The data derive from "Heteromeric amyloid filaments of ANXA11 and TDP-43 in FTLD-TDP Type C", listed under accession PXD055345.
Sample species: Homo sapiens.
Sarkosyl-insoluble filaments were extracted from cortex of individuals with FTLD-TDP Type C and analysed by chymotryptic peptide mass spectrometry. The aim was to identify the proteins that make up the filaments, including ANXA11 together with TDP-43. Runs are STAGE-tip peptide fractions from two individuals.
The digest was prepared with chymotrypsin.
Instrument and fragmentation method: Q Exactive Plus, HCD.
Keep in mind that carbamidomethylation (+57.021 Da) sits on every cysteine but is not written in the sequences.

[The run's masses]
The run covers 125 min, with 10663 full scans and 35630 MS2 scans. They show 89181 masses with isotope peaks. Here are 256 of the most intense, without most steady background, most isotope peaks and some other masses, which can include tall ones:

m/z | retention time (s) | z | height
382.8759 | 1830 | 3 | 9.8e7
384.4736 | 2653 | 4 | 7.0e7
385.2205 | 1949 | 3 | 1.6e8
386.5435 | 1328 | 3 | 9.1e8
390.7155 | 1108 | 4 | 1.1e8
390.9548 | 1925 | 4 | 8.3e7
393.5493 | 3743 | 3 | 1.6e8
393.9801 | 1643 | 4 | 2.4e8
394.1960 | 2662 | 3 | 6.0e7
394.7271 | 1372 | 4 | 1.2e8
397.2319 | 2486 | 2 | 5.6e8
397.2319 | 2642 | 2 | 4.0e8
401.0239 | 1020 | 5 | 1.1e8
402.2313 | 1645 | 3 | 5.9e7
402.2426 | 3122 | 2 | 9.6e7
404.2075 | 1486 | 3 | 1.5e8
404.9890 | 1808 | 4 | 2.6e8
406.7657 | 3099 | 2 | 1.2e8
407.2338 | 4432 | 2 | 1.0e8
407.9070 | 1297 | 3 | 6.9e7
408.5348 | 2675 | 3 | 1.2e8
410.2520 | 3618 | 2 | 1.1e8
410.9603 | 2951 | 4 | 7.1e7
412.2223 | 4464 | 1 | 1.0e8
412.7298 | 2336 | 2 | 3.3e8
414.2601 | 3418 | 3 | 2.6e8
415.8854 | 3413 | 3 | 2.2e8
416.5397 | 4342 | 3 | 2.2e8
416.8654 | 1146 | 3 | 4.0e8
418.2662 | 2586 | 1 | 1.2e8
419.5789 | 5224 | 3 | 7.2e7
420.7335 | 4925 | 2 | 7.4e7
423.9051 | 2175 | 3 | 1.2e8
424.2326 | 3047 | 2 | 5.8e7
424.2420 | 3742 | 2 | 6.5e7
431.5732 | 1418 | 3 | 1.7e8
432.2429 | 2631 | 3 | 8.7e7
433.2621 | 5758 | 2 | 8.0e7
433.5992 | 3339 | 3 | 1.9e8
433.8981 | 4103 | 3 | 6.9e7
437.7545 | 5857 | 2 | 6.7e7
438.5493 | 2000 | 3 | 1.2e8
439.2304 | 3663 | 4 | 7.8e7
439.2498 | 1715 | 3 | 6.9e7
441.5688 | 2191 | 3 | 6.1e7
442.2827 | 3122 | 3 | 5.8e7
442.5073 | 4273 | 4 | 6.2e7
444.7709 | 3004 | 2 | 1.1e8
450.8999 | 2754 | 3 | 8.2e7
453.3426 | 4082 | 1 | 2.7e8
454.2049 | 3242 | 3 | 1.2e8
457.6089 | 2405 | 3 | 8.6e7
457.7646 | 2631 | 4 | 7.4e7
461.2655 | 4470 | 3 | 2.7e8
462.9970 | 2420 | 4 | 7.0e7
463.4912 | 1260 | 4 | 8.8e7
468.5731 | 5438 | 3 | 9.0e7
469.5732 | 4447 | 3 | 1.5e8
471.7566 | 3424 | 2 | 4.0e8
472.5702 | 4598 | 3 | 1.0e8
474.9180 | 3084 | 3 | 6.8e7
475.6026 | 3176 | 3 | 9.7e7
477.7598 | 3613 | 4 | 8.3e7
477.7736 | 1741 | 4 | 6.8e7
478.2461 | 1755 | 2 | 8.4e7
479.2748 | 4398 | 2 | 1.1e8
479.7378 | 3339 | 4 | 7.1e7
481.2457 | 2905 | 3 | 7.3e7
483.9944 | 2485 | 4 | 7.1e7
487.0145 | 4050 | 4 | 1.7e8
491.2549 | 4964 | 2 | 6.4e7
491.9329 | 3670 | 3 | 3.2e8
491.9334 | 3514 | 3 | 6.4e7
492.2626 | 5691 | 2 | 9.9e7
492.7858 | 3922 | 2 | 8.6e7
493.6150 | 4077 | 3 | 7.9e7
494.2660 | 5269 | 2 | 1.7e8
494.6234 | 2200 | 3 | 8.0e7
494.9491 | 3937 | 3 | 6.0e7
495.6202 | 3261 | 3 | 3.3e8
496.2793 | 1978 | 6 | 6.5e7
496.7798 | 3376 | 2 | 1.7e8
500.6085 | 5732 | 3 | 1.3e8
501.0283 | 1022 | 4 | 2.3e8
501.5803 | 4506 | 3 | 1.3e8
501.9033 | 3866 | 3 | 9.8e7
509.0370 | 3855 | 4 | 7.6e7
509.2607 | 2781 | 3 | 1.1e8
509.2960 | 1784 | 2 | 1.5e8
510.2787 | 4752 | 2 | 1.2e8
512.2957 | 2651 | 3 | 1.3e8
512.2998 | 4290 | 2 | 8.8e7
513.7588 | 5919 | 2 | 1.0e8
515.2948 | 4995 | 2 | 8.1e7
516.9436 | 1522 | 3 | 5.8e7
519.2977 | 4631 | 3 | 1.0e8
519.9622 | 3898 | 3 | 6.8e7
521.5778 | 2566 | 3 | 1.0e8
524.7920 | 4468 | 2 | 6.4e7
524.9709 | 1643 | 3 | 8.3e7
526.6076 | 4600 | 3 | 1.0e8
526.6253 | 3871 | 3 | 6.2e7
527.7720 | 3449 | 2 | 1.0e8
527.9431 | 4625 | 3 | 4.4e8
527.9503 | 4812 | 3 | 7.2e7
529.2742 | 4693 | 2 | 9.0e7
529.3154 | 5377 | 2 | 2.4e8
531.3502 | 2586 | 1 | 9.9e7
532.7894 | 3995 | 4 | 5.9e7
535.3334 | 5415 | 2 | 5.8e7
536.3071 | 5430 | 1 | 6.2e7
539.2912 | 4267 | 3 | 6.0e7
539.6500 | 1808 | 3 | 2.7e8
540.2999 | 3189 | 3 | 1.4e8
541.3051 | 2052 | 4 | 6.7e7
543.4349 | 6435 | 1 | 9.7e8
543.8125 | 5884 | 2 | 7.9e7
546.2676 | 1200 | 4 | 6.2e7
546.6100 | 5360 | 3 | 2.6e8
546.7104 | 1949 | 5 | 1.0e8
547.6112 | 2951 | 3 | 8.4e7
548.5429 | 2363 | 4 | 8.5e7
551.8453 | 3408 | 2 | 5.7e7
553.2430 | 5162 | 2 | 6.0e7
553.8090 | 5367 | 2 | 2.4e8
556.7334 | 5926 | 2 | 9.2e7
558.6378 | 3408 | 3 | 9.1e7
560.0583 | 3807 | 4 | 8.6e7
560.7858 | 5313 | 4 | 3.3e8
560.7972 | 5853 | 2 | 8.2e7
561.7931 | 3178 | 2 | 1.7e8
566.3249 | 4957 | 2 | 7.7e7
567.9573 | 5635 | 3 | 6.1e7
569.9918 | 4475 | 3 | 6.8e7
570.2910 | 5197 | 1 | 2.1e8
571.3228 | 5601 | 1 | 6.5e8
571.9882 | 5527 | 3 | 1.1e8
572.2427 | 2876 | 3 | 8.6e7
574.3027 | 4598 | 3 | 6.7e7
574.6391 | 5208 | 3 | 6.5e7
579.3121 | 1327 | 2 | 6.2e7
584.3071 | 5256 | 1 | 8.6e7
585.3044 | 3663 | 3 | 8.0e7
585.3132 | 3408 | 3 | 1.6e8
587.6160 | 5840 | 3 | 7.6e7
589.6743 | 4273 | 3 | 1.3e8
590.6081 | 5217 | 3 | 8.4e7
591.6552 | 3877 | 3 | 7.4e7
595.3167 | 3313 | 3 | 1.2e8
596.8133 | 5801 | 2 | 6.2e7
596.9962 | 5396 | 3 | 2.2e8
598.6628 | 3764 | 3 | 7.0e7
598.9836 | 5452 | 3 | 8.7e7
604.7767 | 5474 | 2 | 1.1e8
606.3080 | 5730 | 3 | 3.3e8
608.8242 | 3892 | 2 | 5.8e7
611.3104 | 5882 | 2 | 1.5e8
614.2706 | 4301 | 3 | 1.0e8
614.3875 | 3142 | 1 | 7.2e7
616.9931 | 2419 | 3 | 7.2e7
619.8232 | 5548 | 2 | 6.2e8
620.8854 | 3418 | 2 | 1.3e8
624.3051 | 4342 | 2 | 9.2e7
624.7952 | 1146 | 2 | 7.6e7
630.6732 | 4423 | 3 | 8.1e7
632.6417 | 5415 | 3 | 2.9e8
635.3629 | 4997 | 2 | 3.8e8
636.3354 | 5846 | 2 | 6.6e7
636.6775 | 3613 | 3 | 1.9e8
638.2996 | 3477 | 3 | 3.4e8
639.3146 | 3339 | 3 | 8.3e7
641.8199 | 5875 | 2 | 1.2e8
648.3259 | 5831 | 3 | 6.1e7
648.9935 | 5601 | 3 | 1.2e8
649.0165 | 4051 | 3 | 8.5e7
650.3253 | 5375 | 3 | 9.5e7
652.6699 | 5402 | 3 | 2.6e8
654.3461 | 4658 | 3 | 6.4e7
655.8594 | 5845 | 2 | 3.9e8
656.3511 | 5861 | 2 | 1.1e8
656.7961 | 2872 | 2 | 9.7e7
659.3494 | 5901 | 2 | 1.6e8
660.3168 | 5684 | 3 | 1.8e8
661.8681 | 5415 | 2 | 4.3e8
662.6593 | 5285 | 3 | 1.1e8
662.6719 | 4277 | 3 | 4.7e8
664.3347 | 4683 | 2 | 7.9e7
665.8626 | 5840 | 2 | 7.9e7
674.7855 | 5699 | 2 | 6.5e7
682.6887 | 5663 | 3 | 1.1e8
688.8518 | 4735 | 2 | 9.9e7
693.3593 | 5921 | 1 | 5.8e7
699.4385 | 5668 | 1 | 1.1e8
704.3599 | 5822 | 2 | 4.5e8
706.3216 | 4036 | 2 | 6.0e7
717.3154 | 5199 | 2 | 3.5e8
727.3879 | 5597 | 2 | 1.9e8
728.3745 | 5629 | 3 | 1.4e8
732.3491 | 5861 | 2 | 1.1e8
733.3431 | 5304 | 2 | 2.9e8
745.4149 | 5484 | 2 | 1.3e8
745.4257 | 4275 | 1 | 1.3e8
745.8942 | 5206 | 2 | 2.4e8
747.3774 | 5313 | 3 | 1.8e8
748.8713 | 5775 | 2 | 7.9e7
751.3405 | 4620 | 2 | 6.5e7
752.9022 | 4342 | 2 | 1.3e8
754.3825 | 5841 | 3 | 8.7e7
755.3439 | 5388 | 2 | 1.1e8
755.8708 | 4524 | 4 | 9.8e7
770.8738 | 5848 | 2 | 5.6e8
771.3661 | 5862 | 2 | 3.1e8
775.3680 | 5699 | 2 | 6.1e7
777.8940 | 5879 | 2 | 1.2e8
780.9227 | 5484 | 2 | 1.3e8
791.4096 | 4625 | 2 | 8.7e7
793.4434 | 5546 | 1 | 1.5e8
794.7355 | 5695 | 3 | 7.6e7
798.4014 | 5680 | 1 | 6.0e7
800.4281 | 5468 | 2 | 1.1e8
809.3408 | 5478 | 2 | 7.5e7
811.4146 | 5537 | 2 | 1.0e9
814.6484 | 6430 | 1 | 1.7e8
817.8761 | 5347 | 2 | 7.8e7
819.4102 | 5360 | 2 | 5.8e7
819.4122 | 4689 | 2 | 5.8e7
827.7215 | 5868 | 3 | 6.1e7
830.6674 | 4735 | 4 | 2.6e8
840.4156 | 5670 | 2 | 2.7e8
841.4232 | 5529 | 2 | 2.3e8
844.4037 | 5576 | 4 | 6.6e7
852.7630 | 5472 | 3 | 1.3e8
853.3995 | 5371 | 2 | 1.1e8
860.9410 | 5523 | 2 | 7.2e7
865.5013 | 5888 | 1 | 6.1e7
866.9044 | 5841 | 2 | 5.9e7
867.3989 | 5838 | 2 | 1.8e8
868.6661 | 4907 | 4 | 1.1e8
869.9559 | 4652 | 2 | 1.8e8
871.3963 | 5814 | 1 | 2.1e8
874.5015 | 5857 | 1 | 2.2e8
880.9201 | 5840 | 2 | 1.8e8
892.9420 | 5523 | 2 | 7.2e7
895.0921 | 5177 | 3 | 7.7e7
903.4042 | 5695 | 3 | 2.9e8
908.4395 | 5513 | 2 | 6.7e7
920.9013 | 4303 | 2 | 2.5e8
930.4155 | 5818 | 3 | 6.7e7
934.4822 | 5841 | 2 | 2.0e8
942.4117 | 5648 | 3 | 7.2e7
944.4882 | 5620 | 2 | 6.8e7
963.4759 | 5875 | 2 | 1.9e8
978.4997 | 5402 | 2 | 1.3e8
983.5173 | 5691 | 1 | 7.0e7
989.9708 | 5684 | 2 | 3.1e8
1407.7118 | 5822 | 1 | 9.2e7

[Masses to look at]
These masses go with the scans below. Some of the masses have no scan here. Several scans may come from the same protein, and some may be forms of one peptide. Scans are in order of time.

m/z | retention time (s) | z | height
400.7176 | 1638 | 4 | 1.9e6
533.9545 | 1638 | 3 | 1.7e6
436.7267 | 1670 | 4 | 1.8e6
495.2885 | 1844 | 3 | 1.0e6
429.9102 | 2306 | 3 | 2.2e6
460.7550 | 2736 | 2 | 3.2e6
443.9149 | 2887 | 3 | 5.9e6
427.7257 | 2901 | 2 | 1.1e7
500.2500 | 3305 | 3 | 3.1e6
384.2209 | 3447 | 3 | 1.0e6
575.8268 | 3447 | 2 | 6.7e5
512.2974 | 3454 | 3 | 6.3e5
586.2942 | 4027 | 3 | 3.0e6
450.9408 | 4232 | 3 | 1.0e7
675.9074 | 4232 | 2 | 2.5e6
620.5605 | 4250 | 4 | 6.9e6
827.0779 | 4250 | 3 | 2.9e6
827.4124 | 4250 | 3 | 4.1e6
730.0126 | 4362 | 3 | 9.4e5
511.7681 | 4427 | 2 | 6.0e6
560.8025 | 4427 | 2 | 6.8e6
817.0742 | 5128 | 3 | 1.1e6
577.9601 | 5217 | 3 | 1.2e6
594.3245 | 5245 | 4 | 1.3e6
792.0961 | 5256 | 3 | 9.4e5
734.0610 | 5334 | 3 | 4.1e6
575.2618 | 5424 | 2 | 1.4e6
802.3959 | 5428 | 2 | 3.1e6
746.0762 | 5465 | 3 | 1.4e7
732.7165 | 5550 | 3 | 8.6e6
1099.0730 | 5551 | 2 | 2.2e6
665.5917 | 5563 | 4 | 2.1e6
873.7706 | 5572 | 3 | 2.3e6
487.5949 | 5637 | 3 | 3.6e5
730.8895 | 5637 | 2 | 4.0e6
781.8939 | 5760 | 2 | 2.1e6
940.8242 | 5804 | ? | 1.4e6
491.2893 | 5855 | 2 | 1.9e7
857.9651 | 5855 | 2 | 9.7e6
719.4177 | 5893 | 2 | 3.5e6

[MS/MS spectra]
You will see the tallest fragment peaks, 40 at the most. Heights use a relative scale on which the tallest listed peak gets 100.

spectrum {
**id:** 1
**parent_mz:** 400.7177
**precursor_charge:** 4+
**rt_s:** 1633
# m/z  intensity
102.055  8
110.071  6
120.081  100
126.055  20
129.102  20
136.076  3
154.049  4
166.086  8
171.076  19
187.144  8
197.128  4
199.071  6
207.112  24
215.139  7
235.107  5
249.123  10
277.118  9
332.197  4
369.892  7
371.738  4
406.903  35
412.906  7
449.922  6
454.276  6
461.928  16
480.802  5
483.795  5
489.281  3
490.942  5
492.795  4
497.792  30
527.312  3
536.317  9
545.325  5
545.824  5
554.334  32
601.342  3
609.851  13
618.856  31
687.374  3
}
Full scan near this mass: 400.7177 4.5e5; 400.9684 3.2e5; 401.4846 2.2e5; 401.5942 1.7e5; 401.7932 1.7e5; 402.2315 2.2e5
Suggested sequence: ESFEISKKRNKSF (99%)
Peak labels: 120.081 (immonium F), 554.334 (y9^2), 618.856 (y10^2), 497.792 (y8^2), 461.928 (y11^3), 609.851 (y10-18^2), 249.123 (internal FE-28), 277.118 (internal FE), 102.055 (a1), 166.086 (y1), 369.892 (y9^3), 412.906 (y10^3), 199.071 (b2-18), 454.276 (y7^2), 545.824 (y9-17^2), 235.107 (y2-18), 490.942 (y12^3), 545.325 (y9-18^2), 332.197 (y8^3), 489.281 (y8-17^2)

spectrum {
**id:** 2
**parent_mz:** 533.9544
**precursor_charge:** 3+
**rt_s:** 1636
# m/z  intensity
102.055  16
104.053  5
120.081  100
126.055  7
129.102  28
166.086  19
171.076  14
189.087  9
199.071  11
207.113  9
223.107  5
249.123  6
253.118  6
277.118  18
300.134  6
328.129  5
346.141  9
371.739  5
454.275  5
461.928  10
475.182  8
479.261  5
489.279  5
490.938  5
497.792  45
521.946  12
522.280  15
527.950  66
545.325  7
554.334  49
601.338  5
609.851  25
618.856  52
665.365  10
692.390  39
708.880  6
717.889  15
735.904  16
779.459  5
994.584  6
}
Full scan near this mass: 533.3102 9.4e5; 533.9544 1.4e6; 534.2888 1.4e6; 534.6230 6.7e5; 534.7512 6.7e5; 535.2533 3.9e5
The same neutral mass as scan 1, in a different charge state and at about the same time. Recurring here: scan 1's y1, y7^2, y8^2, y9^2, y10^2, y11^3 and y12^3.
Suggested sequence: ESFEISKKRNKSF (99%)
Peak labels: 120.081 (immonium F), 527.950 (precursor-18^3), 618.856 (y10^2), 554.334 (y9^2), 497.792 (y8^2), 692.390 (y11^2), 609.851 (y10-18^2), 166.086 (y1), 277.118 (internal FE), 735.904 (y12^2), 102.055 (a1), 717.889 (b12^2), 199.071 (b2-18), 461.928 (y11^3), 665.365 (b11-18^2), 189.087 (a2), 346.141 (b3-18), 475.182 (b4-18), 545.325 (y9-18^2), 708.880 (b12-18^2), 253.118 (y2), 994.584 (y8), 249.123 (internal FE-28), 489.279 (y8-17^2), 490.938 (y12^3), 454.275 (y7^2)

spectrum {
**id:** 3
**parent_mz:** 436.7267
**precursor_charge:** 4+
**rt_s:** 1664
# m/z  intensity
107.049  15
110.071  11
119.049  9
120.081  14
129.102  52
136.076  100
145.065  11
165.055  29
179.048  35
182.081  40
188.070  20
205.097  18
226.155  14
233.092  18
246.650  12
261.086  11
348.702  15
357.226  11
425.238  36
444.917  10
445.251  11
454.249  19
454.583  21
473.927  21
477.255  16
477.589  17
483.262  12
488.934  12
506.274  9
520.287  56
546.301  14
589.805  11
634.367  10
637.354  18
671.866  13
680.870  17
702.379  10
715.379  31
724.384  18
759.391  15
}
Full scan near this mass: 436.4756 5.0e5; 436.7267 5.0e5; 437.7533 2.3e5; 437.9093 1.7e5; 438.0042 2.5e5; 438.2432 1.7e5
Suggested sequence: SRIYPKGTRVDSSNY at M+1 (90%)
Peak labels: 136.076 (immonium Y), 520.287 (b4), 182.081 (y1), 425.238 (b11^3), 715.379 (b13-18^2), 454.583 (b12^3 isotope), 454.249 (b12^3), 724.384 (b13^2), 637.354 (b11^2), 680.870 (b12^2), 226.155 (internal PK), 671.866 (b12-18^2), 483.262 (b13^3), 357.226 (b3)

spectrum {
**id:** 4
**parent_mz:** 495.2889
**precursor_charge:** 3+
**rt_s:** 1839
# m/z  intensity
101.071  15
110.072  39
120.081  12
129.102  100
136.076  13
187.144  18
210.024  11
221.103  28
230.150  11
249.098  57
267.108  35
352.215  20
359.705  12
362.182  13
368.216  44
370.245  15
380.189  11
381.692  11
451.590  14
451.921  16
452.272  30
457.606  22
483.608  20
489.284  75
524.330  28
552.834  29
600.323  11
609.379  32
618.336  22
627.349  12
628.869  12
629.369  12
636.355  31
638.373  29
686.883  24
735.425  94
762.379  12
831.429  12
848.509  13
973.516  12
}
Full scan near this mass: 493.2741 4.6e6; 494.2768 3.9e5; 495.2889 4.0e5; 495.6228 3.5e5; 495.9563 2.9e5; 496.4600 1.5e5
Suggested sequence: EHLKQLPNHRVL (99%)
Peak labels: 735.425 (y6), 489.284 (precursor-18^3), 249.098 (b2-18), 368.216 (y6^2), 110.072 (immonium H), 267.108 (b2), 609.379 (y10^2), 452.272 (y11^3), 638.373 (y5), 552.834 (y9^2), 524.330 (y4), 618.336 (b5-18), 101.071 (immonium Q), 370.245 (y3-17), 848.509 (y7), 362.182 (b3-18), 627.349 (b10^2), 359.705 (y6-17^2), 380.189 (b3)

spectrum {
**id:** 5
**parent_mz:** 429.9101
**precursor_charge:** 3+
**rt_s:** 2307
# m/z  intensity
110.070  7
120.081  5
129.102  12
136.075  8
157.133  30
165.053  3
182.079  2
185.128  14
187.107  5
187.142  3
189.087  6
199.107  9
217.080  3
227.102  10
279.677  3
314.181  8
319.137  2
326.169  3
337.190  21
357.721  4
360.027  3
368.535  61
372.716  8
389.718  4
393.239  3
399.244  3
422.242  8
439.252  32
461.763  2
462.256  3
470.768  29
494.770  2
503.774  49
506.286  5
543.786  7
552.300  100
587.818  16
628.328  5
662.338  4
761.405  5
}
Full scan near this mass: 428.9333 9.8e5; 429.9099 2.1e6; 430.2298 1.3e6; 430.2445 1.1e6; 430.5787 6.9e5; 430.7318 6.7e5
Suggested sequence: LAPEVVGRQRY (99%)
Peak labels: 552.300 (y9^2), 368.535 (y9^3), 503.774 (y8^2), 439.252 (y7^2), 157.133 (a2), 587.818 (y10^2), 185.128 (b2), 227.102 (internal PE), 199.107 (internal PE-28), 136.075 (immonium Y), 543.786 (y9-17^2), 761.405 (y6-17), 662.338 (y5-17), 389.718 (y6^2), 326.169 (internal PEV), 494.770 (y8-18^2), 182.079 (y1)

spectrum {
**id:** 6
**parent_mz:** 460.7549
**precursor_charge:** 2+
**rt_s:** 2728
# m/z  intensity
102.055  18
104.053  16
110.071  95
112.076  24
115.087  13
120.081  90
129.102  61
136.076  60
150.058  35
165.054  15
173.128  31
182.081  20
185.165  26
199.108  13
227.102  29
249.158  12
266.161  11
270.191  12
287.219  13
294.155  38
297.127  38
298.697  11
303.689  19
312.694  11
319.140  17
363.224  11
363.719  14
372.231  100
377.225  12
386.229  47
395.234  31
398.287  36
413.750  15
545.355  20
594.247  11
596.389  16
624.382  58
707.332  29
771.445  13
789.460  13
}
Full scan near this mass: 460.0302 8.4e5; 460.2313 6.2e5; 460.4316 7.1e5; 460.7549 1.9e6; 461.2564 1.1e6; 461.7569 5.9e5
Suggested sequence: RLKPEFM (95%)
Peak labels: 120.081 (immonium F), 624.382 (b5), 386.229 (b6^2), 297.127 (y2), 398.287 (b3), 150.058 (y1), 303.689 (b5-18^2), 102.055 (immonium E), 596.389 (a5), 104.053 (immonium M), 771.445 (b6), 270.191 (b2), 377.225 (b6-18^2), 312.694 (b5^2)

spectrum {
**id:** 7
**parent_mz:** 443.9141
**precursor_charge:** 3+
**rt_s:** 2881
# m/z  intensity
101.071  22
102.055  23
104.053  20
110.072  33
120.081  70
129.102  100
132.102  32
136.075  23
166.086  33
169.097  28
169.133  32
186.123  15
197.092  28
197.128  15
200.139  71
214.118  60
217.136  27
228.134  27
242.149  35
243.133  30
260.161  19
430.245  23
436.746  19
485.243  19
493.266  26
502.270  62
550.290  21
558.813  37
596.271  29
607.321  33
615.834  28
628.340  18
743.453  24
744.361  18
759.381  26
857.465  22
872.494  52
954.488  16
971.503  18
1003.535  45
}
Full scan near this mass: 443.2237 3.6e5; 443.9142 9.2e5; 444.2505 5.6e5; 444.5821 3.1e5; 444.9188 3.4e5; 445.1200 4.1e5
Suggested sequence: VNLMEQRAKQL (99%)
Peak labels: 200.139 (internal AK), 502.270 (y8^2), 214.118 (b2), 872.494 (y7), 1003.535 (y8), 558.813 (y9^2), 242.149 (y2-18), 607.321 (y10-17^2), 132.102 (y1), 243.133 (y2-17), 197.092 (b2-17), 615.834 (y10^2), 228.134 (internal NL), 493.266 (y8-18^2), 743.453 (y6), 102.055 (immonium E), 101.071 (immonium Q), 104.053 (immonium M), 436.746 (y7^2), 485.243 (internal EQRA), 260.161 (y2), 186.123 (a2)

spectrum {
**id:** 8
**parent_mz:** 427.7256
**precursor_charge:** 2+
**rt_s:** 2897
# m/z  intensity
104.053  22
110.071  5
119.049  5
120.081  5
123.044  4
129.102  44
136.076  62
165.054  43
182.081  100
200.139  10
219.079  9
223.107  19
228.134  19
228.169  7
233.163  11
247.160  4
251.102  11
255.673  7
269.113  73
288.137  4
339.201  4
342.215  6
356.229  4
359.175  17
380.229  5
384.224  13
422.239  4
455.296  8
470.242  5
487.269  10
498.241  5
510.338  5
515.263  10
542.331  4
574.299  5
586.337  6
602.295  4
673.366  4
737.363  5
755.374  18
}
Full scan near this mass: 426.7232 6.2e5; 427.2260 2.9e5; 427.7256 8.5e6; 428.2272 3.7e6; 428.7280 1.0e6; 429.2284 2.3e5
Suggested sequence: VKNLMSY (90%)
Peak labels: 182.081 (y1), 269.113 (y2), 136.076 (immonium Y), 104.053 (immonium M), 228.134 (internal NL), 755.374 (y6), 359.175 (internal NLM), 251.102 (y2-18), 200.139 (internal NL-28), 487.269 (internal KNLM), 219.079 (internal MS), 455.296 (b4), 228.169 (b2), 342.215 (b3), 586.337 (b5), 737.363 (y6-18), 673.366 (b6), 356.229 (internal KNL)

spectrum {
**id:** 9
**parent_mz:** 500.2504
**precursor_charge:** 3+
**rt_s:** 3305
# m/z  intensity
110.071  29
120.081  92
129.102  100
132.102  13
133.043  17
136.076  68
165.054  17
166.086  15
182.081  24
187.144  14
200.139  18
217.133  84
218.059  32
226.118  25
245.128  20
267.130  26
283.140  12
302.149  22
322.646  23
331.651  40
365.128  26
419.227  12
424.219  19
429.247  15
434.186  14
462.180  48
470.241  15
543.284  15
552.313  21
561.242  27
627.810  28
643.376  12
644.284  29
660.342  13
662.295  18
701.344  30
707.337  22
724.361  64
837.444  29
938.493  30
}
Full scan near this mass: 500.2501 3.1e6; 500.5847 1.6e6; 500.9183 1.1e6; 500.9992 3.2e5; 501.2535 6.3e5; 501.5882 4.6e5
Suggested sequence: PFGCVTLGDKKNY (99%)
Peak labels: 120.081 (immonium F), 217.133 (a2), 136.076 (immonium Y), 724.361 (y6), 462.180 (b4), 218.059 (internal GC), 938.493 (y8), 701.344 (y12^2), 837.444 (y7), 644.284 (b6-18), 627.810 (y11^2), 365.128 (internal FGC), 182.081 (y1), 707.337 (y6-17), 302.149 (b3), 552.313 (y4), 245.128 (b2), 424.219 (y3), 662.295 (b6), 133.043 (immonium C(cam)), 429.247 (internal GDKK), 434.186 (a4), 419.227 (y7^2)

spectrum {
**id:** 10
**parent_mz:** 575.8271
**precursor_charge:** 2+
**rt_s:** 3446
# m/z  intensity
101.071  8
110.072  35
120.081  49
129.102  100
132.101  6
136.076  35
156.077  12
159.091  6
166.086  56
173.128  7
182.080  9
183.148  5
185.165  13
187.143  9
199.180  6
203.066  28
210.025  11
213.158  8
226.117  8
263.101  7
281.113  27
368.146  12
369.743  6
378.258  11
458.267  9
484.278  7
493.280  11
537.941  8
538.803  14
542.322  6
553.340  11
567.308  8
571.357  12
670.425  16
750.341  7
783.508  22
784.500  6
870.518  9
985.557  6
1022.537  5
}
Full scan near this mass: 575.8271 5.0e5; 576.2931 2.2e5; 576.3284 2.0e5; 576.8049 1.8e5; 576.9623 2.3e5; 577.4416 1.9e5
Suggested sequence: KNSKIVISDF (99%)
Peak labels: 166.086 (y1), 120.081 (immonium F), 203.066 (internal SD), 281.113 (y2), 783.508 (b7), 670.425 (b6), 185.165 (internal IV-28), 571.357 (b5), 368.146 (y3), 493.280 (b9^2), 553.340 (b5-18), 458.267 (b4), 213.158 (internal IV), 567.308 (precursor-17^2), 226.117 (b2-17), 484.278 (b9-18^2), 263.101 (y2-18), 985.557 (b9), 1022.537 (y9)

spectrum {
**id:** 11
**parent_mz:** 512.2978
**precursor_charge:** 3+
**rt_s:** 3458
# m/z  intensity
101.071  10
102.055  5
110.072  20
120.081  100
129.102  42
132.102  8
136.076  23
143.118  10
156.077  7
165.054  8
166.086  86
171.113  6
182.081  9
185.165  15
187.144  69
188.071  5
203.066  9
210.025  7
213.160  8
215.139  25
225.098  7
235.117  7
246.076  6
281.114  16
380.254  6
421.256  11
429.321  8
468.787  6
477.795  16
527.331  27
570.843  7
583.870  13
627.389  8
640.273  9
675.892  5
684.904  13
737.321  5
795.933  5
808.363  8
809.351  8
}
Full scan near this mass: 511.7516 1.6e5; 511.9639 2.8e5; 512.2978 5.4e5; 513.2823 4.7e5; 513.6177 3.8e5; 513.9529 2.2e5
Suggested sequence: NRLKNSKIVISDF at M+1 (99%)
Peak labels: 120.081 (immonium F), 166.086 (y1), 527.331 (b9^2), 281.114 (y2), 477.795 (b8^2), 185.165 (internal IV-28), 684.904 (b12^2), 583.870 (b10^2), 421.256 (b7^2), 203.066 (internal SD), 627.389 (b11^2), 213.160 (internal IV), 468.787 (b8-18^2), 675.892 (b12-18^2)

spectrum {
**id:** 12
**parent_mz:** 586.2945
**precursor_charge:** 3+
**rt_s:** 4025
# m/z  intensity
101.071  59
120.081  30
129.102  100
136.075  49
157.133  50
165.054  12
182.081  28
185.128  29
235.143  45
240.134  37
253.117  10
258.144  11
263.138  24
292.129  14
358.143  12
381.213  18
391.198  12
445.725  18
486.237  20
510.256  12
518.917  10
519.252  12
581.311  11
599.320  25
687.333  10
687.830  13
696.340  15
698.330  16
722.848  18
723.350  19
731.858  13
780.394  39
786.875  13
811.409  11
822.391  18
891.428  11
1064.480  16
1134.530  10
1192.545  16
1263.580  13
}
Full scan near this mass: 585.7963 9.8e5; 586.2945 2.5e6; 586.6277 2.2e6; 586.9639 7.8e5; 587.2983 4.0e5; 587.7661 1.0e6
Suggested sequence: LAQNMSRDAFLEKAY (99%)
Peak labels: 101.071 (immonium Q), 157.133 (a2), 136.075 (immonium Y), 120.081 (immonium F), 185.128 (b2), 182.081 (y1), 723.350 (y12^2 isotope), 381.213 (y3), 722.848 (y12^2), 822.391 (y14^2), 786.875 (y13^2), 510.256 (y4), 1134.530 (b10), 253.117 (y2)

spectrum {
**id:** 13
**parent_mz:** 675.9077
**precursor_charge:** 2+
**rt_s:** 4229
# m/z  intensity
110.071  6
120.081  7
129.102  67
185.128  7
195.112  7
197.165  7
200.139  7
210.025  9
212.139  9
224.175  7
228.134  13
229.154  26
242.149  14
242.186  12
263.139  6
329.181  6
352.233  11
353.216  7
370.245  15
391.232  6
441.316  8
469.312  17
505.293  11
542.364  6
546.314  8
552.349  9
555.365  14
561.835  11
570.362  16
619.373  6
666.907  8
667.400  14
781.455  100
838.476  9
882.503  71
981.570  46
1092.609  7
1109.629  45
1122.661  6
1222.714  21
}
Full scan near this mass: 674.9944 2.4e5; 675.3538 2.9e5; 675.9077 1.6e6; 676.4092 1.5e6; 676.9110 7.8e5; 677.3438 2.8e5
Suggested sequence: KLQVTPEGRIPL (99%)
Peak labels: 781.455 (y7), 882.503 (y8), 981.570 (y9), 1109.629 (y10), 229.154 (y2), 1222.714 (y11), 469.312 (b4), 570.362 (b5), 370.245 (b3), 667.400 (precursor-17^2), 555.365 (y5), 242.149 (internal LQ), 228.134 (internal QV), 242.186 (b2), 352.233 (b3-18), 505.293 (b9^2), 561.835 (b10^2), 552.349 (b5-18), 441.316 (a4), 546.314 (y10-18^2), 666.907 (precursor-18^2), 224.175 (b2-18), 1092.609 (y10-17), 353.216 (b3-17), 200.139 (internal QV-28), 542.364 (a5), 1122.661 (b10), 329.181 (internal QVT), 391.232 (y7^2)

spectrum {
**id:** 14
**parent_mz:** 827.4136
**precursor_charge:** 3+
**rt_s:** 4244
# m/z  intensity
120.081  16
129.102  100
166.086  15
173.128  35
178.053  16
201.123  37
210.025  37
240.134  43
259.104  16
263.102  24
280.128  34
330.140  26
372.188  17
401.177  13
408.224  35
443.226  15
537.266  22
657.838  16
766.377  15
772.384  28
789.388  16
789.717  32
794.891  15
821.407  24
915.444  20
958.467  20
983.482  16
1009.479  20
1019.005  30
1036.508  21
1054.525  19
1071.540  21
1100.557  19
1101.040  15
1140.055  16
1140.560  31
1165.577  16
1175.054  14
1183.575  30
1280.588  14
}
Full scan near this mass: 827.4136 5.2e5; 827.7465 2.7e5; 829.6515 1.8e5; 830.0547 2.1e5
Suggested sequence: ISGNAASDKNIKDGVCAQIEKNF at M+1 (99%)
Peak labels: 240.134 (b3-18), 201.123 (b2), 408.224 (y3), 173.128 (a2), 280.128 (y2), 789.717 (y22^3 isotope), 1140.560 (y21^2 isotope), 1183.575 (y22^2), 1019.005 (y18^2), 330.140 (internal SGNA), 821.407 (precursor-17^3), 263.102 (y2-17), 537.266 (y4), 1036.508 (b20^2), 1071.540 (b11), 915.444 (b18^2), 1009.479 (y8), 958.467 (b10), 1100.557 (b21^2), 1054.525 (y19^2), 372.188 (b4), 259.104 (internal SGN), 1140.055 (y21^2), 120.081 (immonium F), 983.482 (y17^2), 1165.577 (y10), 657.838 (b13^2), 789.388 (y22^3), 166.086 (y1), 443.226 (b5), 1175.054 (y22-17^2), 1280.588 (y11)

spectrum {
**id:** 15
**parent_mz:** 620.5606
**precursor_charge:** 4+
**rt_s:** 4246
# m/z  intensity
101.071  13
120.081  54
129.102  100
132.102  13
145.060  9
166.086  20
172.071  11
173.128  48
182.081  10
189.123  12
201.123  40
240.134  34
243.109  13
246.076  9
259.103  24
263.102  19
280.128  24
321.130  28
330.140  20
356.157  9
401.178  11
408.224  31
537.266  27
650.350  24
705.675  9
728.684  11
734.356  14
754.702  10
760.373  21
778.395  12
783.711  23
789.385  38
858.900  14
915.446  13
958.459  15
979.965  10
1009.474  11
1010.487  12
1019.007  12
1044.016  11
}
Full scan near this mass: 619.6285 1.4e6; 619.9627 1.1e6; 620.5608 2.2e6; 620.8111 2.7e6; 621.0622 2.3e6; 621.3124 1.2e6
Suggested sequence: ISGNAASDKNIKDGVCAQIEKNF (99%)
Peak labels: 120.081 (immonium F), 173.128 (a2), 201.123 (b2), 789.385 (y22^3), 240.134 (b3-18), 408.224 (y3), 537.266 (y4), 280.128 (y2), 650.350 (y5), 259.103 (internal SGN), 760.373 (y21^3), 166.086 (y1), 330.140 (internal SGNA), 263.102 (y2-17), 958.459 (b10), 915.446 (b18^2), 243.109 (internal GNA), 101.071 (immonium Q), 1010.487 (y18-17^2), 1019.007 (y18^2), 1009.474 (y8), 172.071 (internal GN), 145.060 (internal SG)

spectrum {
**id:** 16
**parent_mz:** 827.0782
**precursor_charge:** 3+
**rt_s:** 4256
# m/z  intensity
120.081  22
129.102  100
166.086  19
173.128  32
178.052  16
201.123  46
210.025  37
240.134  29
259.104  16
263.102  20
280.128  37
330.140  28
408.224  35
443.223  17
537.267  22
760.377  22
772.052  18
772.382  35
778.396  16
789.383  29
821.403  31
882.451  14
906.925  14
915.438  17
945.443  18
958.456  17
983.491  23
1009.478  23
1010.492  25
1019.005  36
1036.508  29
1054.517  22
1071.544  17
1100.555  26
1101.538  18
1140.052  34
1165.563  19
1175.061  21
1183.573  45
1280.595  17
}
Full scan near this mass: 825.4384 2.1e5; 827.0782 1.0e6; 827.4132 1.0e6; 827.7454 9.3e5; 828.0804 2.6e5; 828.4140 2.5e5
Same neutral mass as scan 15, in a different charge state and at about the same time. Shared peaks include scan 15's y1, y2, y3, y4, y8, y18^2, y21^3 and y22^3.
Suggested sequence: ISGNAASDKNIKDGVCAQIEKNF (99%)
Peak labels: 201.123 (b2), 1183.573 (y22^2), 280.128 (y2), 1019.005 (y18^2), 408.224 (y3), 1140.052 (y21^2), 173.128 (a2), 821.403 (precursor-17^3), 1036.508 (b20^2), 240.134 (b3-18), 789.383 (y22^3), 330.140 (internal SGNA), 1100.555 (b21^2), 1010.492 (y18-17^2), 983.491 (y17^2), 1009.478 (y8), 120.081 (immonium F), 537.267 (y4), 760.377 (y21^3), 1054.517 (y19^2), 1175.061 (y22-17^2), 263.102 (y2-17), 1165.563 (y10), 166.086 (y1), 1071.544 (b11), 958.456 (b10), 915.438 (b18^2), 443.223 (b5), 1280.595 (y11), 259.104 (internal SGN), 906.925 (b18-17^2), 882.451 (y15^2)

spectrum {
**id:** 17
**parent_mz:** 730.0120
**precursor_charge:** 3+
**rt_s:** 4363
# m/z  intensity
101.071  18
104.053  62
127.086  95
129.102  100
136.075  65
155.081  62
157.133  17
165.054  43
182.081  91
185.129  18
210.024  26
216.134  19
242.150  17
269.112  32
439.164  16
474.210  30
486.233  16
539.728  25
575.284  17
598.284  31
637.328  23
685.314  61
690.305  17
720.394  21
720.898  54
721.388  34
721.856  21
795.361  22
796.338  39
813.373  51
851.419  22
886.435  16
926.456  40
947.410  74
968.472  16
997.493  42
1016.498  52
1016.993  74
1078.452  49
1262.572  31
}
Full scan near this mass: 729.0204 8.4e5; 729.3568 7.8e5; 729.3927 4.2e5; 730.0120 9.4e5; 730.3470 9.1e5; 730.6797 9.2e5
Suggested sequence: SMKEVDEQMLAIQSKNSSY (99%)
Peak labels: 182.081 (y1), 947.410 (b8), 136.075 (immonium Y), 104.053 (immonium M), 685.314 (y6), 813.373 (y7), 1078.452 (b9), 997.493 (y9), 926.456 (y8), 796.338 (y7-17), 269.112 (y2), 1262.572 (b11), 598.284 (y5), 474.210 (b8^2), 539.728 (b9^2), 851.419 (b15-17^2), 795.361 (y7-18), 216.134 (internal SK), 101.071 (immonium Q), 185.129 (internal LA), 575.284 (b5), 690.305 (b6), 157.133 (internal LA-28), 242.150 (internal IQ)

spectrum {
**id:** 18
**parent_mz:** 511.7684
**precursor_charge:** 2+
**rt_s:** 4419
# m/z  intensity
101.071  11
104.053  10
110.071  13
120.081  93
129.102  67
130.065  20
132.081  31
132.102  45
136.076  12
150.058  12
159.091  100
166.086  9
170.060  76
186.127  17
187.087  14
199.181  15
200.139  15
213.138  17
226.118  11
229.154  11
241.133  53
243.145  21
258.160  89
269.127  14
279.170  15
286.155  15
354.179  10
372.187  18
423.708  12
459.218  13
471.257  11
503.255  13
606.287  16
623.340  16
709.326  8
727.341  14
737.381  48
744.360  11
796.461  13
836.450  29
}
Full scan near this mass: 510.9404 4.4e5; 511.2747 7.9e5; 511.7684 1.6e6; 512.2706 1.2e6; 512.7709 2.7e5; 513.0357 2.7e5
Suggested sequence: WVNKESFL (99%)
Peak labels: 159.091 (immonium W), 120.081 (immonium F), 258.160 (a2), 737.381 (y6), 132.102 (y1), 836.450 (y7), 243.145 (internal NK), 372.187 (internal NKE), 623.340 (y5), 286.155 (b2), 279.170 (y2), 727.341 (b6-17), 459.218 (internal NKES), 503.255 (precursor-17^2), 744.360 (b6), 471.257 (internal VNKE), 354.179 (internal NKE-18)

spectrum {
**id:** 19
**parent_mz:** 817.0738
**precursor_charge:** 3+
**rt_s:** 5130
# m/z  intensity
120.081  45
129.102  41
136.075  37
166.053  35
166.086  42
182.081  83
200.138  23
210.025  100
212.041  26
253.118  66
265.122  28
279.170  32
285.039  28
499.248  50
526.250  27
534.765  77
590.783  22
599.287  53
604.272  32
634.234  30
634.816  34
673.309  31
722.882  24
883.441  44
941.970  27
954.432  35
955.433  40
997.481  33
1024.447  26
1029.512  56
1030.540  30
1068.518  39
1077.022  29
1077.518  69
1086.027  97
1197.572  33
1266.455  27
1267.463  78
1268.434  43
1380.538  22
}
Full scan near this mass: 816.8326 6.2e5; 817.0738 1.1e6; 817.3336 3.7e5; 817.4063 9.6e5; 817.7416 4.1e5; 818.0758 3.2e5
Suggested sequence: QIRDCPLNAEAASSKLQSSNIF (90%)
Peak labels: 1086.027 (b20^2), 534.765 (b9^2), 1077.518 (b20-17^2), 599.287 (b10^2), 499.248 (b8^2), 120.081 (immonium F), 883.441 (b7), 166.086 (y1), 1068.518 (b9), 634.816 (b11^2), 1197.572 (b10), 997.481 (b8), 279.170 (y2), 673.309 (b5), 1077.022 (b20-18^2), 941.970 (b17^2), 526.250 (b9-17^2), 590.783 (b10-17^2)

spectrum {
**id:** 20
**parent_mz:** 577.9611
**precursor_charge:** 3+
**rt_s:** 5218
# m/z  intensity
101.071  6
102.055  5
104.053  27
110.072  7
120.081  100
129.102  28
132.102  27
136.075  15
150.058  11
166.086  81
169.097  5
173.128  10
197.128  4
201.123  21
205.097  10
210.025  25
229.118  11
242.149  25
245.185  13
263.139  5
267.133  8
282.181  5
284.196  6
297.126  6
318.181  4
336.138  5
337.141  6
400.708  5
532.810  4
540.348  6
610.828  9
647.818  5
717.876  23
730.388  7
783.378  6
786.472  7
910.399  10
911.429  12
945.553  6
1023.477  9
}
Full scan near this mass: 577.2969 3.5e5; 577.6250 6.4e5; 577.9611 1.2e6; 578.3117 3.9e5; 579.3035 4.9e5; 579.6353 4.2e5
Suggested sequence: LSDKKVGTYVEVDMF at M+1 (90%)
Peak labels: 120.081 (immonium F), 166.086 (y1), 104.053 (immonium M), 717.876 (b13^2), 201.123 (b2), 136.075 (immonium Y), 229.118 (internal VE), 173.128 (a2), 610.828 (b11^2), 297.126 (y2), 263.139 (internal YV), 102.055 (immonium E)

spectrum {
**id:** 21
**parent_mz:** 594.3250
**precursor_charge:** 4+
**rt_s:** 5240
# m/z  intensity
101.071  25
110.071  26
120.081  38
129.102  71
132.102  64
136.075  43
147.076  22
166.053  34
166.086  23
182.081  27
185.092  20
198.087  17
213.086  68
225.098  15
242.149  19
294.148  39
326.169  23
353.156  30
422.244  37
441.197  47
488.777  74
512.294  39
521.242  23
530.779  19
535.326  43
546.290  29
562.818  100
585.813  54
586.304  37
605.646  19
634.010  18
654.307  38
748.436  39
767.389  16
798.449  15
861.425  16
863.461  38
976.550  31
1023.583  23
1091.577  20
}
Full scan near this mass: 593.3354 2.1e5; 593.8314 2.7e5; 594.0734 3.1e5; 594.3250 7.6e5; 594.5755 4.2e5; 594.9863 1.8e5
Suggested sequence: HSQPAPGSVKAPAKTEDLIQSVL at M+1 (90%)
Peak labels: 132.102 (y1), 353.156 (b3), 110.071 (immonium H), 101.071 (immonium Q), 521.242 (b5), 530.779 (b11^2), 605.646 (b18^3), 861.425 (b9), 225.098 (b2)

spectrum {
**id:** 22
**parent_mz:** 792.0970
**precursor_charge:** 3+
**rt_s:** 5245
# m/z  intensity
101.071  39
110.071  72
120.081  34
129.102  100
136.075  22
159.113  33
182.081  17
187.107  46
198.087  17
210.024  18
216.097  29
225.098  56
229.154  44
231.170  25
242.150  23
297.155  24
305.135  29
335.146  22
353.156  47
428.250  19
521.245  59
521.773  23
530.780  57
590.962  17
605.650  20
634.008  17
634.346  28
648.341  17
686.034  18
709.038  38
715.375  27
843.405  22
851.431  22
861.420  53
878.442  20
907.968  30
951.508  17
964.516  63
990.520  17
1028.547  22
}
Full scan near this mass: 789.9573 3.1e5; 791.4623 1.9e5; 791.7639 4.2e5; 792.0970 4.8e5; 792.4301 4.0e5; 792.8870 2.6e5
Suggested sequence: HSQPAPGSVKAPAKTEDLIQSVL at M+1 (90%)
Peak labels: 110.071 (immonium H), 964.516 (b19^2), 521.245 (b5), 530.780 (b11^2), 225.098 (b2), 861.420 (b9), 353.156 (b3), 187.107 (internal SV), 101.071 (immonium Q), 159.113 (internal SV-28), 907.968 (b18^2), 216.097 (internal SQ), 231.170 (y2), 297.155 (internal QPA), 242.150 (internal IQ), 521.773 (b11-18^2), 843.405 (b9-18), 1028.547 (b20^2), 335.146 (b3-18), 851.431 (b17^2), 428.250 (y4-18), 198.087 (internal SQ-18)

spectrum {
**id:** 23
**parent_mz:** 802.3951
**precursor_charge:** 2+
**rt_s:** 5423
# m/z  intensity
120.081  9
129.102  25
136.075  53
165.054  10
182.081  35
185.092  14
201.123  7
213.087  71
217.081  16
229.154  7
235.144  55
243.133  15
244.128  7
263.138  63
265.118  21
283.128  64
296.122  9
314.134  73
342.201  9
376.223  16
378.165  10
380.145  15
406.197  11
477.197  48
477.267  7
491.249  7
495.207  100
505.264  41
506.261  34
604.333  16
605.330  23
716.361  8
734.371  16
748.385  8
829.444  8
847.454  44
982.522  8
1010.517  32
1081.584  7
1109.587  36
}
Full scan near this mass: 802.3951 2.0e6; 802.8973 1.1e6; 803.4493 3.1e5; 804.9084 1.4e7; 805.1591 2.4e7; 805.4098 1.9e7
Suggested sequence: VYIEVKDYVPDTY (99%)
Peak labels: 495.207 (y4), 314.134 (internal PDT), 213.087 (internal PD), 283.128 (y2), 263.138 (b2), 235.144 (a2), 136.075 (immonium Y), 477.197 (y4-18), 847.454 (b7), 505.264 (b4), 1109.587 (b9), 182.081 (y1), 506.261 (internal VKDY), 1010.517 (b8), 265.118 (y2-18), 217.081 (internal DT), 376.223 (b3), 604.333 (b5), 243.133 (internal IE), 380.145 (y3-18), 185.092 (internal PD-28), 406.197 (internal YIE), 378.165 (internal DYV), 342.201 (internal IEV), 296.122 (internal PDT-18), 829.444 (b7-18), 982.522 (a8), 1081.584 (a9), 477.267 (a4), 244.128 (internal KD)

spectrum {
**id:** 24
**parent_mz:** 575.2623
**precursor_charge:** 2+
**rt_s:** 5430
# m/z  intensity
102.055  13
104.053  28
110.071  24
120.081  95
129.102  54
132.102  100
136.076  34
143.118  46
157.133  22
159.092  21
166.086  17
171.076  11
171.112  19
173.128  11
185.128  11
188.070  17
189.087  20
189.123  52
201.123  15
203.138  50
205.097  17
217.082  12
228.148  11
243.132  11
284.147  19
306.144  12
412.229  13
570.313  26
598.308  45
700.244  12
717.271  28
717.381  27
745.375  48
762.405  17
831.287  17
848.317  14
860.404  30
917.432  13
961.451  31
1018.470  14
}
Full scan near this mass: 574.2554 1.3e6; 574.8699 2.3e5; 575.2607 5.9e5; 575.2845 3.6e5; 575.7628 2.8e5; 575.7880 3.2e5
Suggested sequence: WNAGCQMVAL (90%)
Peak labels: 132.102 (y1), 203.138 (y2), 104.053 (immonium M), 717.271 (b6), 159.092 (immonium W), 831.287 (b7-17), 848.317 (b7), 700.244 (b6-17), 185.128 (y2-18)

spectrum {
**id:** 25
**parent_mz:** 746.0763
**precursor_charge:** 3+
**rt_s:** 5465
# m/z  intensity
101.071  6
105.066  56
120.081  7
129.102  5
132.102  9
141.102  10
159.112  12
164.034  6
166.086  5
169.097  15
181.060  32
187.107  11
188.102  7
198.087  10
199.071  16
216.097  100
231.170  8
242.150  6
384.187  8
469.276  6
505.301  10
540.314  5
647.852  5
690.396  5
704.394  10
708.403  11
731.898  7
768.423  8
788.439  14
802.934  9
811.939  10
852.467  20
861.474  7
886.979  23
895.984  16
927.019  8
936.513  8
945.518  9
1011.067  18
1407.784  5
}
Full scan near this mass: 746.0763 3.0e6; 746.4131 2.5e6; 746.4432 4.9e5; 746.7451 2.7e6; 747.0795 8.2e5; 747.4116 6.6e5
Suggested sequence: SQPAPGSVKAPAKTEDLIQSVL (90%)
Peak labels: 216.097 (b2), 886.979 (b18-18^2), 1011.067 (y20^2), 199.071 (b2-17), 895.984 (b18^2), 169.097 (internal PA), 159.112 (internal SV-28), 187.107 (internal SV), 198.087 (b2-18), 141.102 (internal PA-28), 132.102 (y1), 927.019 (y18^2), 231.170 (y2), 384.187 (b4), 188.102 (a2), 242.150 (internal IQ), 469.276 (internal PGSVK), 101.071 (immonium Q), 540.314 (internal PGSVKA)

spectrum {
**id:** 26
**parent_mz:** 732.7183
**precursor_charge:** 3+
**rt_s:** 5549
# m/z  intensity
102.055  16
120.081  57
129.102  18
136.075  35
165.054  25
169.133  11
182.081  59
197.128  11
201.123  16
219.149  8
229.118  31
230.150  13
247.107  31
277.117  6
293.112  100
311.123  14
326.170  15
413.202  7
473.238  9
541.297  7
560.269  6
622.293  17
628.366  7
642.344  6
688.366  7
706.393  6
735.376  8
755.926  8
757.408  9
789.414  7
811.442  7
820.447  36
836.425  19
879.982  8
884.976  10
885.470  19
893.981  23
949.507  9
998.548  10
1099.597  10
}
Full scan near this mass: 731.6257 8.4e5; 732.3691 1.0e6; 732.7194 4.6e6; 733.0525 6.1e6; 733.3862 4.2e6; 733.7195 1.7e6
Suggested sequence: VETKGLEQLTKSPVEFVEY (99%)
Peak labels: 293.112 (y2-18), 182.081 (y1), 120.081 (immonium F), 820.447 (b15^2), 136.075 (immonium Y), 229.118 (b2), 893.981 (b16^2), 885.470 (b8), 102.055 (immonium E), 201.123 (a2), 326.170 (internal PVE), 311.123 (y2), 230.150 (internal TK), 197.128 (internal PV), 169.133 (internal PV-28), 998.548 (b9), 884.976 (b16-18^2), 1099.597 (b10), 757.408 (b7), 473.238 (internal PVEF), 755.926 (b14^2), 628.366 (b6), 541.297 (b10-18^2), 413.202 (internal SPVE), 811.442 (b15-18^2), 706.393 (b13^2), 277.117 (internal EF)

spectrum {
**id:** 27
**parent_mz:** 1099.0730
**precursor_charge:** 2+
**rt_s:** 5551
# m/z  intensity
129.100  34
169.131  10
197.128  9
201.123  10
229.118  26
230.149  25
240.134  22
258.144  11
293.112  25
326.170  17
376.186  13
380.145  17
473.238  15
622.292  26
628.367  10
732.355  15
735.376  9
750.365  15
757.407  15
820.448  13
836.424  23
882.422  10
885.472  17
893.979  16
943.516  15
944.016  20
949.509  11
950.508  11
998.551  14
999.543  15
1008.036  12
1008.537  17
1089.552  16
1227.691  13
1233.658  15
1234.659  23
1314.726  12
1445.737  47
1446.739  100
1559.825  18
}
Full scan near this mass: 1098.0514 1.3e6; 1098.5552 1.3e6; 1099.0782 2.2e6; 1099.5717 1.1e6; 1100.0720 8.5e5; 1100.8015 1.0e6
Suggested sequence: VETKGLEQLTKSPVEFVEY at M+1 (99%)
Peak labels: 229.118 (b2), 293.112 (y2-18), 944.016 (b17^2 isotope), 885.472 (b8), 326.170 (internal PVE), 1008.537 (b18^2 isotope), 893.979 (b16^2), 943.516 (b17^2), 757.407 (b7), 473.238 (internal PVEF), 998.551 (b9), 820.448 (b15^2), 1227.691 (b11), 376.186 (internal VEF), 1008.036 (b18^2), 1314.726 (b12), 628.367 (b6), 201.123 (a2), 882.422 (y7)

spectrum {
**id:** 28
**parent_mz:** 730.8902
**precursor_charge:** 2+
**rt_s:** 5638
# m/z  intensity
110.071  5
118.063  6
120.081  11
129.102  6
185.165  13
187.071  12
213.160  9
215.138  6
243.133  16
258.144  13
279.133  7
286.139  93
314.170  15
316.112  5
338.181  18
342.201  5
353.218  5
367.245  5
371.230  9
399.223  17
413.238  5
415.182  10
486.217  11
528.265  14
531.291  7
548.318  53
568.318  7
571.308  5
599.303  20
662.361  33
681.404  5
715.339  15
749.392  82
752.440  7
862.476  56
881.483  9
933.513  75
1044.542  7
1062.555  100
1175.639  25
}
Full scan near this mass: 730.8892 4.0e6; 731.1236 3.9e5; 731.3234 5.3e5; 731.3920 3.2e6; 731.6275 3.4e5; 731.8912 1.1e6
Suggested sequence: ADVIEALSNPIRY (99%)
Peak labels: 1062.555 (y9), 286.139 (b3), 749.392 (y6), 933.513 (y8), 862.476 (y7), 548.318 (y4), 662.361 (y5), 1175.639 (y10), 599.303 (b6), 338.181 (y2), 399.223 (b4), 243.133 (internal IE), 314.170 (internal IEA), 528.265 (b5), 258.144 (a3), 185.165 (internal VI-28), 187.071 (b2), 371.230 (a4), 213.160 (internal VI), 1044.542 (y9-18), 531.291 (y4-17), 215.138 (internal IE-28), 571.308 (a6), 367.245 (internal PIR), 413.238 (internal VIEA), 342.201 (internal VIE)

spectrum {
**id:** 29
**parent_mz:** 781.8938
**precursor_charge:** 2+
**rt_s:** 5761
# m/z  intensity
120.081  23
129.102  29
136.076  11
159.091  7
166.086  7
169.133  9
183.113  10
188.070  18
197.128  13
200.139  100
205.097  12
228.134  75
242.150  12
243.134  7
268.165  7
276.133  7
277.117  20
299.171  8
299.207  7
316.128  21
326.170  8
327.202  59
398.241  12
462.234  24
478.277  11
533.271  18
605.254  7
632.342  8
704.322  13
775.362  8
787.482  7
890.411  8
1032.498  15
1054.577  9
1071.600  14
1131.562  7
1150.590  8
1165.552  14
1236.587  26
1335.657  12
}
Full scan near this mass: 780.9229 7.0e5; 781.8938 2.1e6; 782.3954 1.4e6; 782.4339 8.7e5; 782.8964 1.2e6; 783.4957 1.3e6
Suggested sequence: NLVAFQEEVAKEW (99%)
Peak labels: 200.139 (a2), 228.134 (b2), 327.202 (b3), 1236.587 (y10), 462.234 (y3), 120.081 (immonium F), 316.128 (y2-18), 533.271 (y4), 1165.552 (y9), 205.097 (y1), 398.241 (b4), 1335.657 (y11), 632.342 (y5), 159.091 (immonium W), 299.207 (a3), 276.133 (internal FQ)

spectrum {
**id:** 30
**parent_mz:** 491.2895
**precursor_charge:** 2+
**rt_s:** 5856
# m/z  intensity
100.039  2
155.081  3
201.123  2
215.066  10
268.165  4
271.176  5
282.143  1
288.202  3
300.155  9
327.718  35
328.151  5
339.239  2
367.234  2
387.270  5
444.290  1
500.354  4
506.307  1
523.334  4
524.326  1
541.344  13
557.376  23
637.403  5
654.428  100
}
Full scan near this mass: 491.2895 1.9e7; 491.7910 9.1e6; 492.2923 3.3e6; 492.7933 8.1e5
Suggested sequence: [Acetyl]-GDLPGLVRL (99%)
Peak labels: 654.428 (y6), 327.718 (y6^2), 557.376 (y5), 215.066 (b2), 300.155 (a3), 328.151 (b3), 387.270 (y3), 271.176 (y2-17), 637.403 (y6-17), 500.354 (y4), 523.334 (internal PGLVR), 268.165 (internal LPG), 155.081 (internal PG), 288.202 (y2), 100.039 (b1), 367.234 (internal PGLV)

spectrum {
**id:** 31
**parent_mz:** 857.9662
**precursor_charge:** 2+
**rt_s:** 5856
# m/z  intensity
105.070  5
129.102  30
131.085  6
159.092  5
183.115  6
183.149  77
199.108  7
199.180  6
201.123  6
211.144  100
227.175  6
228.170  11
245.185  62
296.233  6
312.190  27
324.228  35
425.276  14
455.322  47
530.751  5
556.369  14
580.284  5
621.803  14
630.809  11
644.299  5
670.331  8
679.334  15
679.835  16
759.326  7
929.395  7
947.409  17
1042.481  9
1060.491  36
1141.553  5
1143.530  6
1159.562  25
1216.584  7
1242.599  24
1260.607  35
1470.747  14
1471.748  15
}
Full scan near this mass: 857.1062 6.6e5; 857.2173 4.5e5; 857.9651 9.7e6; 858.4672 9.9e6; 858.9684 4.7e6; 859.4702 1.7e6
Suggested sequence: VKWDDDSTIVTPIIL (99%)
Peak labels: 211.144 (b2-17), 245.185 (y2), 455.322 (y4), 1060.491 (b9), 324.228 (internal PII), 1260.607 (b11), 312.190 (internal TPI), 1159.562 (b10), 1242.599 (b11-18), 947.409 (b8), 679.835 (b12^2 isotope), 679.334 (b12^2), 1471.748 (b13 isotope), 1470.747 (b13), 621.803 (b11-18^2), 425.276 (internal TPII), 556.369 (y5), 228.170 (b2), 630.809 (b11^2), 1042.481 (b9-18), 670.331 (b12-18^2), 929.395 (b8-18), 199.108 (internal TP), 759.326 (b6), 227.175 (y2-18), 201.123 (internal VT), 644.299 (b5), 530.751 (b9^2), 159.092 (immonium W), 1141.553 (b10-18), 580.284 (b10^2)

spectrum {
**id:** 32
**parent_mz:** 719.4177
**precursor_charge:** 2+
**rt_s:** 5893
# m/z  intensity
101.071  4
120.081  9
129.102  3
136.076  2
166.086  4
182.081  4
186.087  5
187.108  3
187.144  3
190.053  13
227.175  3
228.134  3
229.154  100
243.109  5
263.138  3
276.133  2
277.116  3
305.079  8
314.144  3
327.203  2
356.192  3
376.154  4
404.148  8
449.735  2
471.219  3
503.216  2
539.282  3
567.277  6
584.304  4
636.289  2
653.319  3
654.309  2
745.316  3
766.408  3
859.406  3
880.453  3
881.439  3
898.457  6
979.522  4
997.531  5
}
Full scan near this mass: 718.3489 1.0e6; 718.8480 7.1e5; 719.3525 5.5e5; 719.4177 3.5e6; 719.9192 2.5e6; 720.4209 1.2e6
Suggested sequence: QVENISIGGVLVPL (90%)
Peak labels: 229.154 (y2), 898.457 (b9), 567.277 (b5-17), 997.531 (b10), 101.071 (a1), 584.304 (b5), 979.522 (b10-18), 766.408 (b7-18), 228.134 (b2), 653.319 (b6-18), 880.453 (b9-18), 881.439 (b9-17), 471.219 (b4), 654.309 (b6-17), 327.203 (internal IGGV)

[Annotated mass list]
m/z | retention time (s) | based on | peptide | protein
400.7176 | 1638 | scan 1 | ESFEISKKRNKSF | PLCB1
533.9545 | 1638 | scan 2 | ESFEISKKRNKSF | PLCB1
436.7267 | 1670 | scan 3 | SRIYPKGTRVDSSNY at M+1 | PLCB1 (or a close relative)
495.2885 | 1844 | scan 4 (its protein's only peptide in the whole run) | EHLKQLPNHRVL | ABHD14B (rests on one peptide)
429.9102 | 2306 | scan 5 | LAPEVVGRQRY | CAMKV
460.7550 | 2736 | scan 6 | RLKPEFM | PLCB1
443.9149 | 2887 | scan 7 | VNLMEQRAKQL | PLCB1
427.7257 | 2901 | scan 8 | VKNLMSY | -
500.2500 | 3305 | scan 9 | PFGCVTLGDKKNY | CAMKV
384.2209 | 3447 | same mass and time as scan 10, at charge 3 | KNSKIVISDF | CAMKV
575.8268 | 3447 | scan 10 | KNSKIVISDF | CAMKV
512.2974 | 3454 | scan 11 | NRLKNSKIVISDF at M+1 | CAMKV
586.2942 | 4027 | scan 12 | LAQNMSRDAFLEKAY | PLCB1
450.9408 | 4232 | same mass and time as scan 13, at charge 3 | KLQVTPEGRIPL | PLCB1
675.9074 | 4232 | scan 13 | KLQVTPEGRIPL | PLCB1
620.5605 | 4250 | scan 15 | ISGNAASDKNIKDGVCAQIEKNF | CAMKV
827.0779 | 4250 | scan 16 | ISGNAASDKNIKDGVCAQIEKNF | CAMKV
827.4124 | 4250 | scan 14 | ISGNAASDKNIKDGVCAQIEKNF at M+1 | CAMKV
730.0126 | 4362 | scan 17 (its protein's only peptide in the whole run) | SMKEVDEQMLAIQSKNSSY | TUBB6 (or a close relative) (rests on one peptide)
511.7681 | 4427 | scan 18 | WVNKESFL | CNRIP1
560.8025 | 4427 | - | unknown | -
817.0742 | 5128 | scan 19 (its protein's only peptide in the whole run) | QIRDCPLNAEAASSKLQSSNIF | AP1B1 (rests on one peptide)
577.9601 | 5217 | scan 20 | LSDKKVGTYVEVDMF at M+1 | PLCB1
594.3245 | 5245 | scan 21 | HSQPAPGSVKAPAKTEDLIQSVL at M+1 | PLCB1
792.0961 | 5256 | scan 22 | HSQPAPGSVKAPAKTEDLIQSVL at M+1 | PLCB1
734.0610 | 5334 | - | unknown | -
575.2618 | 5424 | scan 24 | WNAGCQMVAL | PLCB1 (or a close relative)
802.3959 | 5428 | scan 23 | VYIEVKDYVPDTY | PLCB1
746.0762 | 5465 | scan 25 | SQPAPGSVKAPAKTEDLIQSVL | PLCB1
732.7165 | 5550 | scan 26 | VETKGLEQLTKSPVEFVEY | PLCB1
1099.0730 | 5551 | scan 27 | VETKGLEQLTKSPVEFVEY at M+1 | PLCB1
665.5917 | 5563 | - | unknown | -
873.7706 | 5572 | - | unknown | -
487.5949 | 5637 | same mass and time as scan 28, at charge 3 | ADVIEALSNPIRY | PLCB1
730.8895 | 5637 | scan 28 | ADVIEALSNPIRY | PLCB1
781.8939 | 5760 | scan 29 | NLVAFQEEVAKEW | PLCB1
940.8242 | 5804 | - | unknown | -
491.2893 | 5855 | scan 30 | [Acetyl]-GDLPGLVRL | CNRIP1
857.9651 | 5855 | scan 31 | VKWDDDSTIVTPIIL | PLCB1
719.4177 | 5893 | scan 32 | QVENISIGGVLVPL | CNRIP1

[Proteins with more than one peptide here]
- Scans 1, 2, 3, 6, 7, 12, 13, 20, 21, 22, 23, 24, 25, 26, 27, 28, 29 and 31: 15 peptides of 1-phosphatidylinositol 4,5-bisphosphate phosphodiesterase beta-1 (PLCB1, Q9NQ66). These scans cover residues 29-43, 118-130, 142-156, 160-171, 553-565, 571-589, 595-609, 615-624, 649-655, 688-702, 791-827 and 880-902 of its 1216 residues. 2 of the peptides could also come from a close relative.
- Scans 5, 9, 10, 11, 14, 15 and 16: 5 peptides of CaM kinase-like vesicle-associated protein (CAMKV, Q8NCB2). These scans cover residues 2-14, 155-167, 187-197 and 286-308 of its 501 residues.
- Scans 18, 30 and 32: 3 peptides of CB1 cannabinoid receptor-interacting protein 1 (CNRIP1, Q96F85). These scans cover residues 2-10, 58-71 and 157-164 of its 164 residues.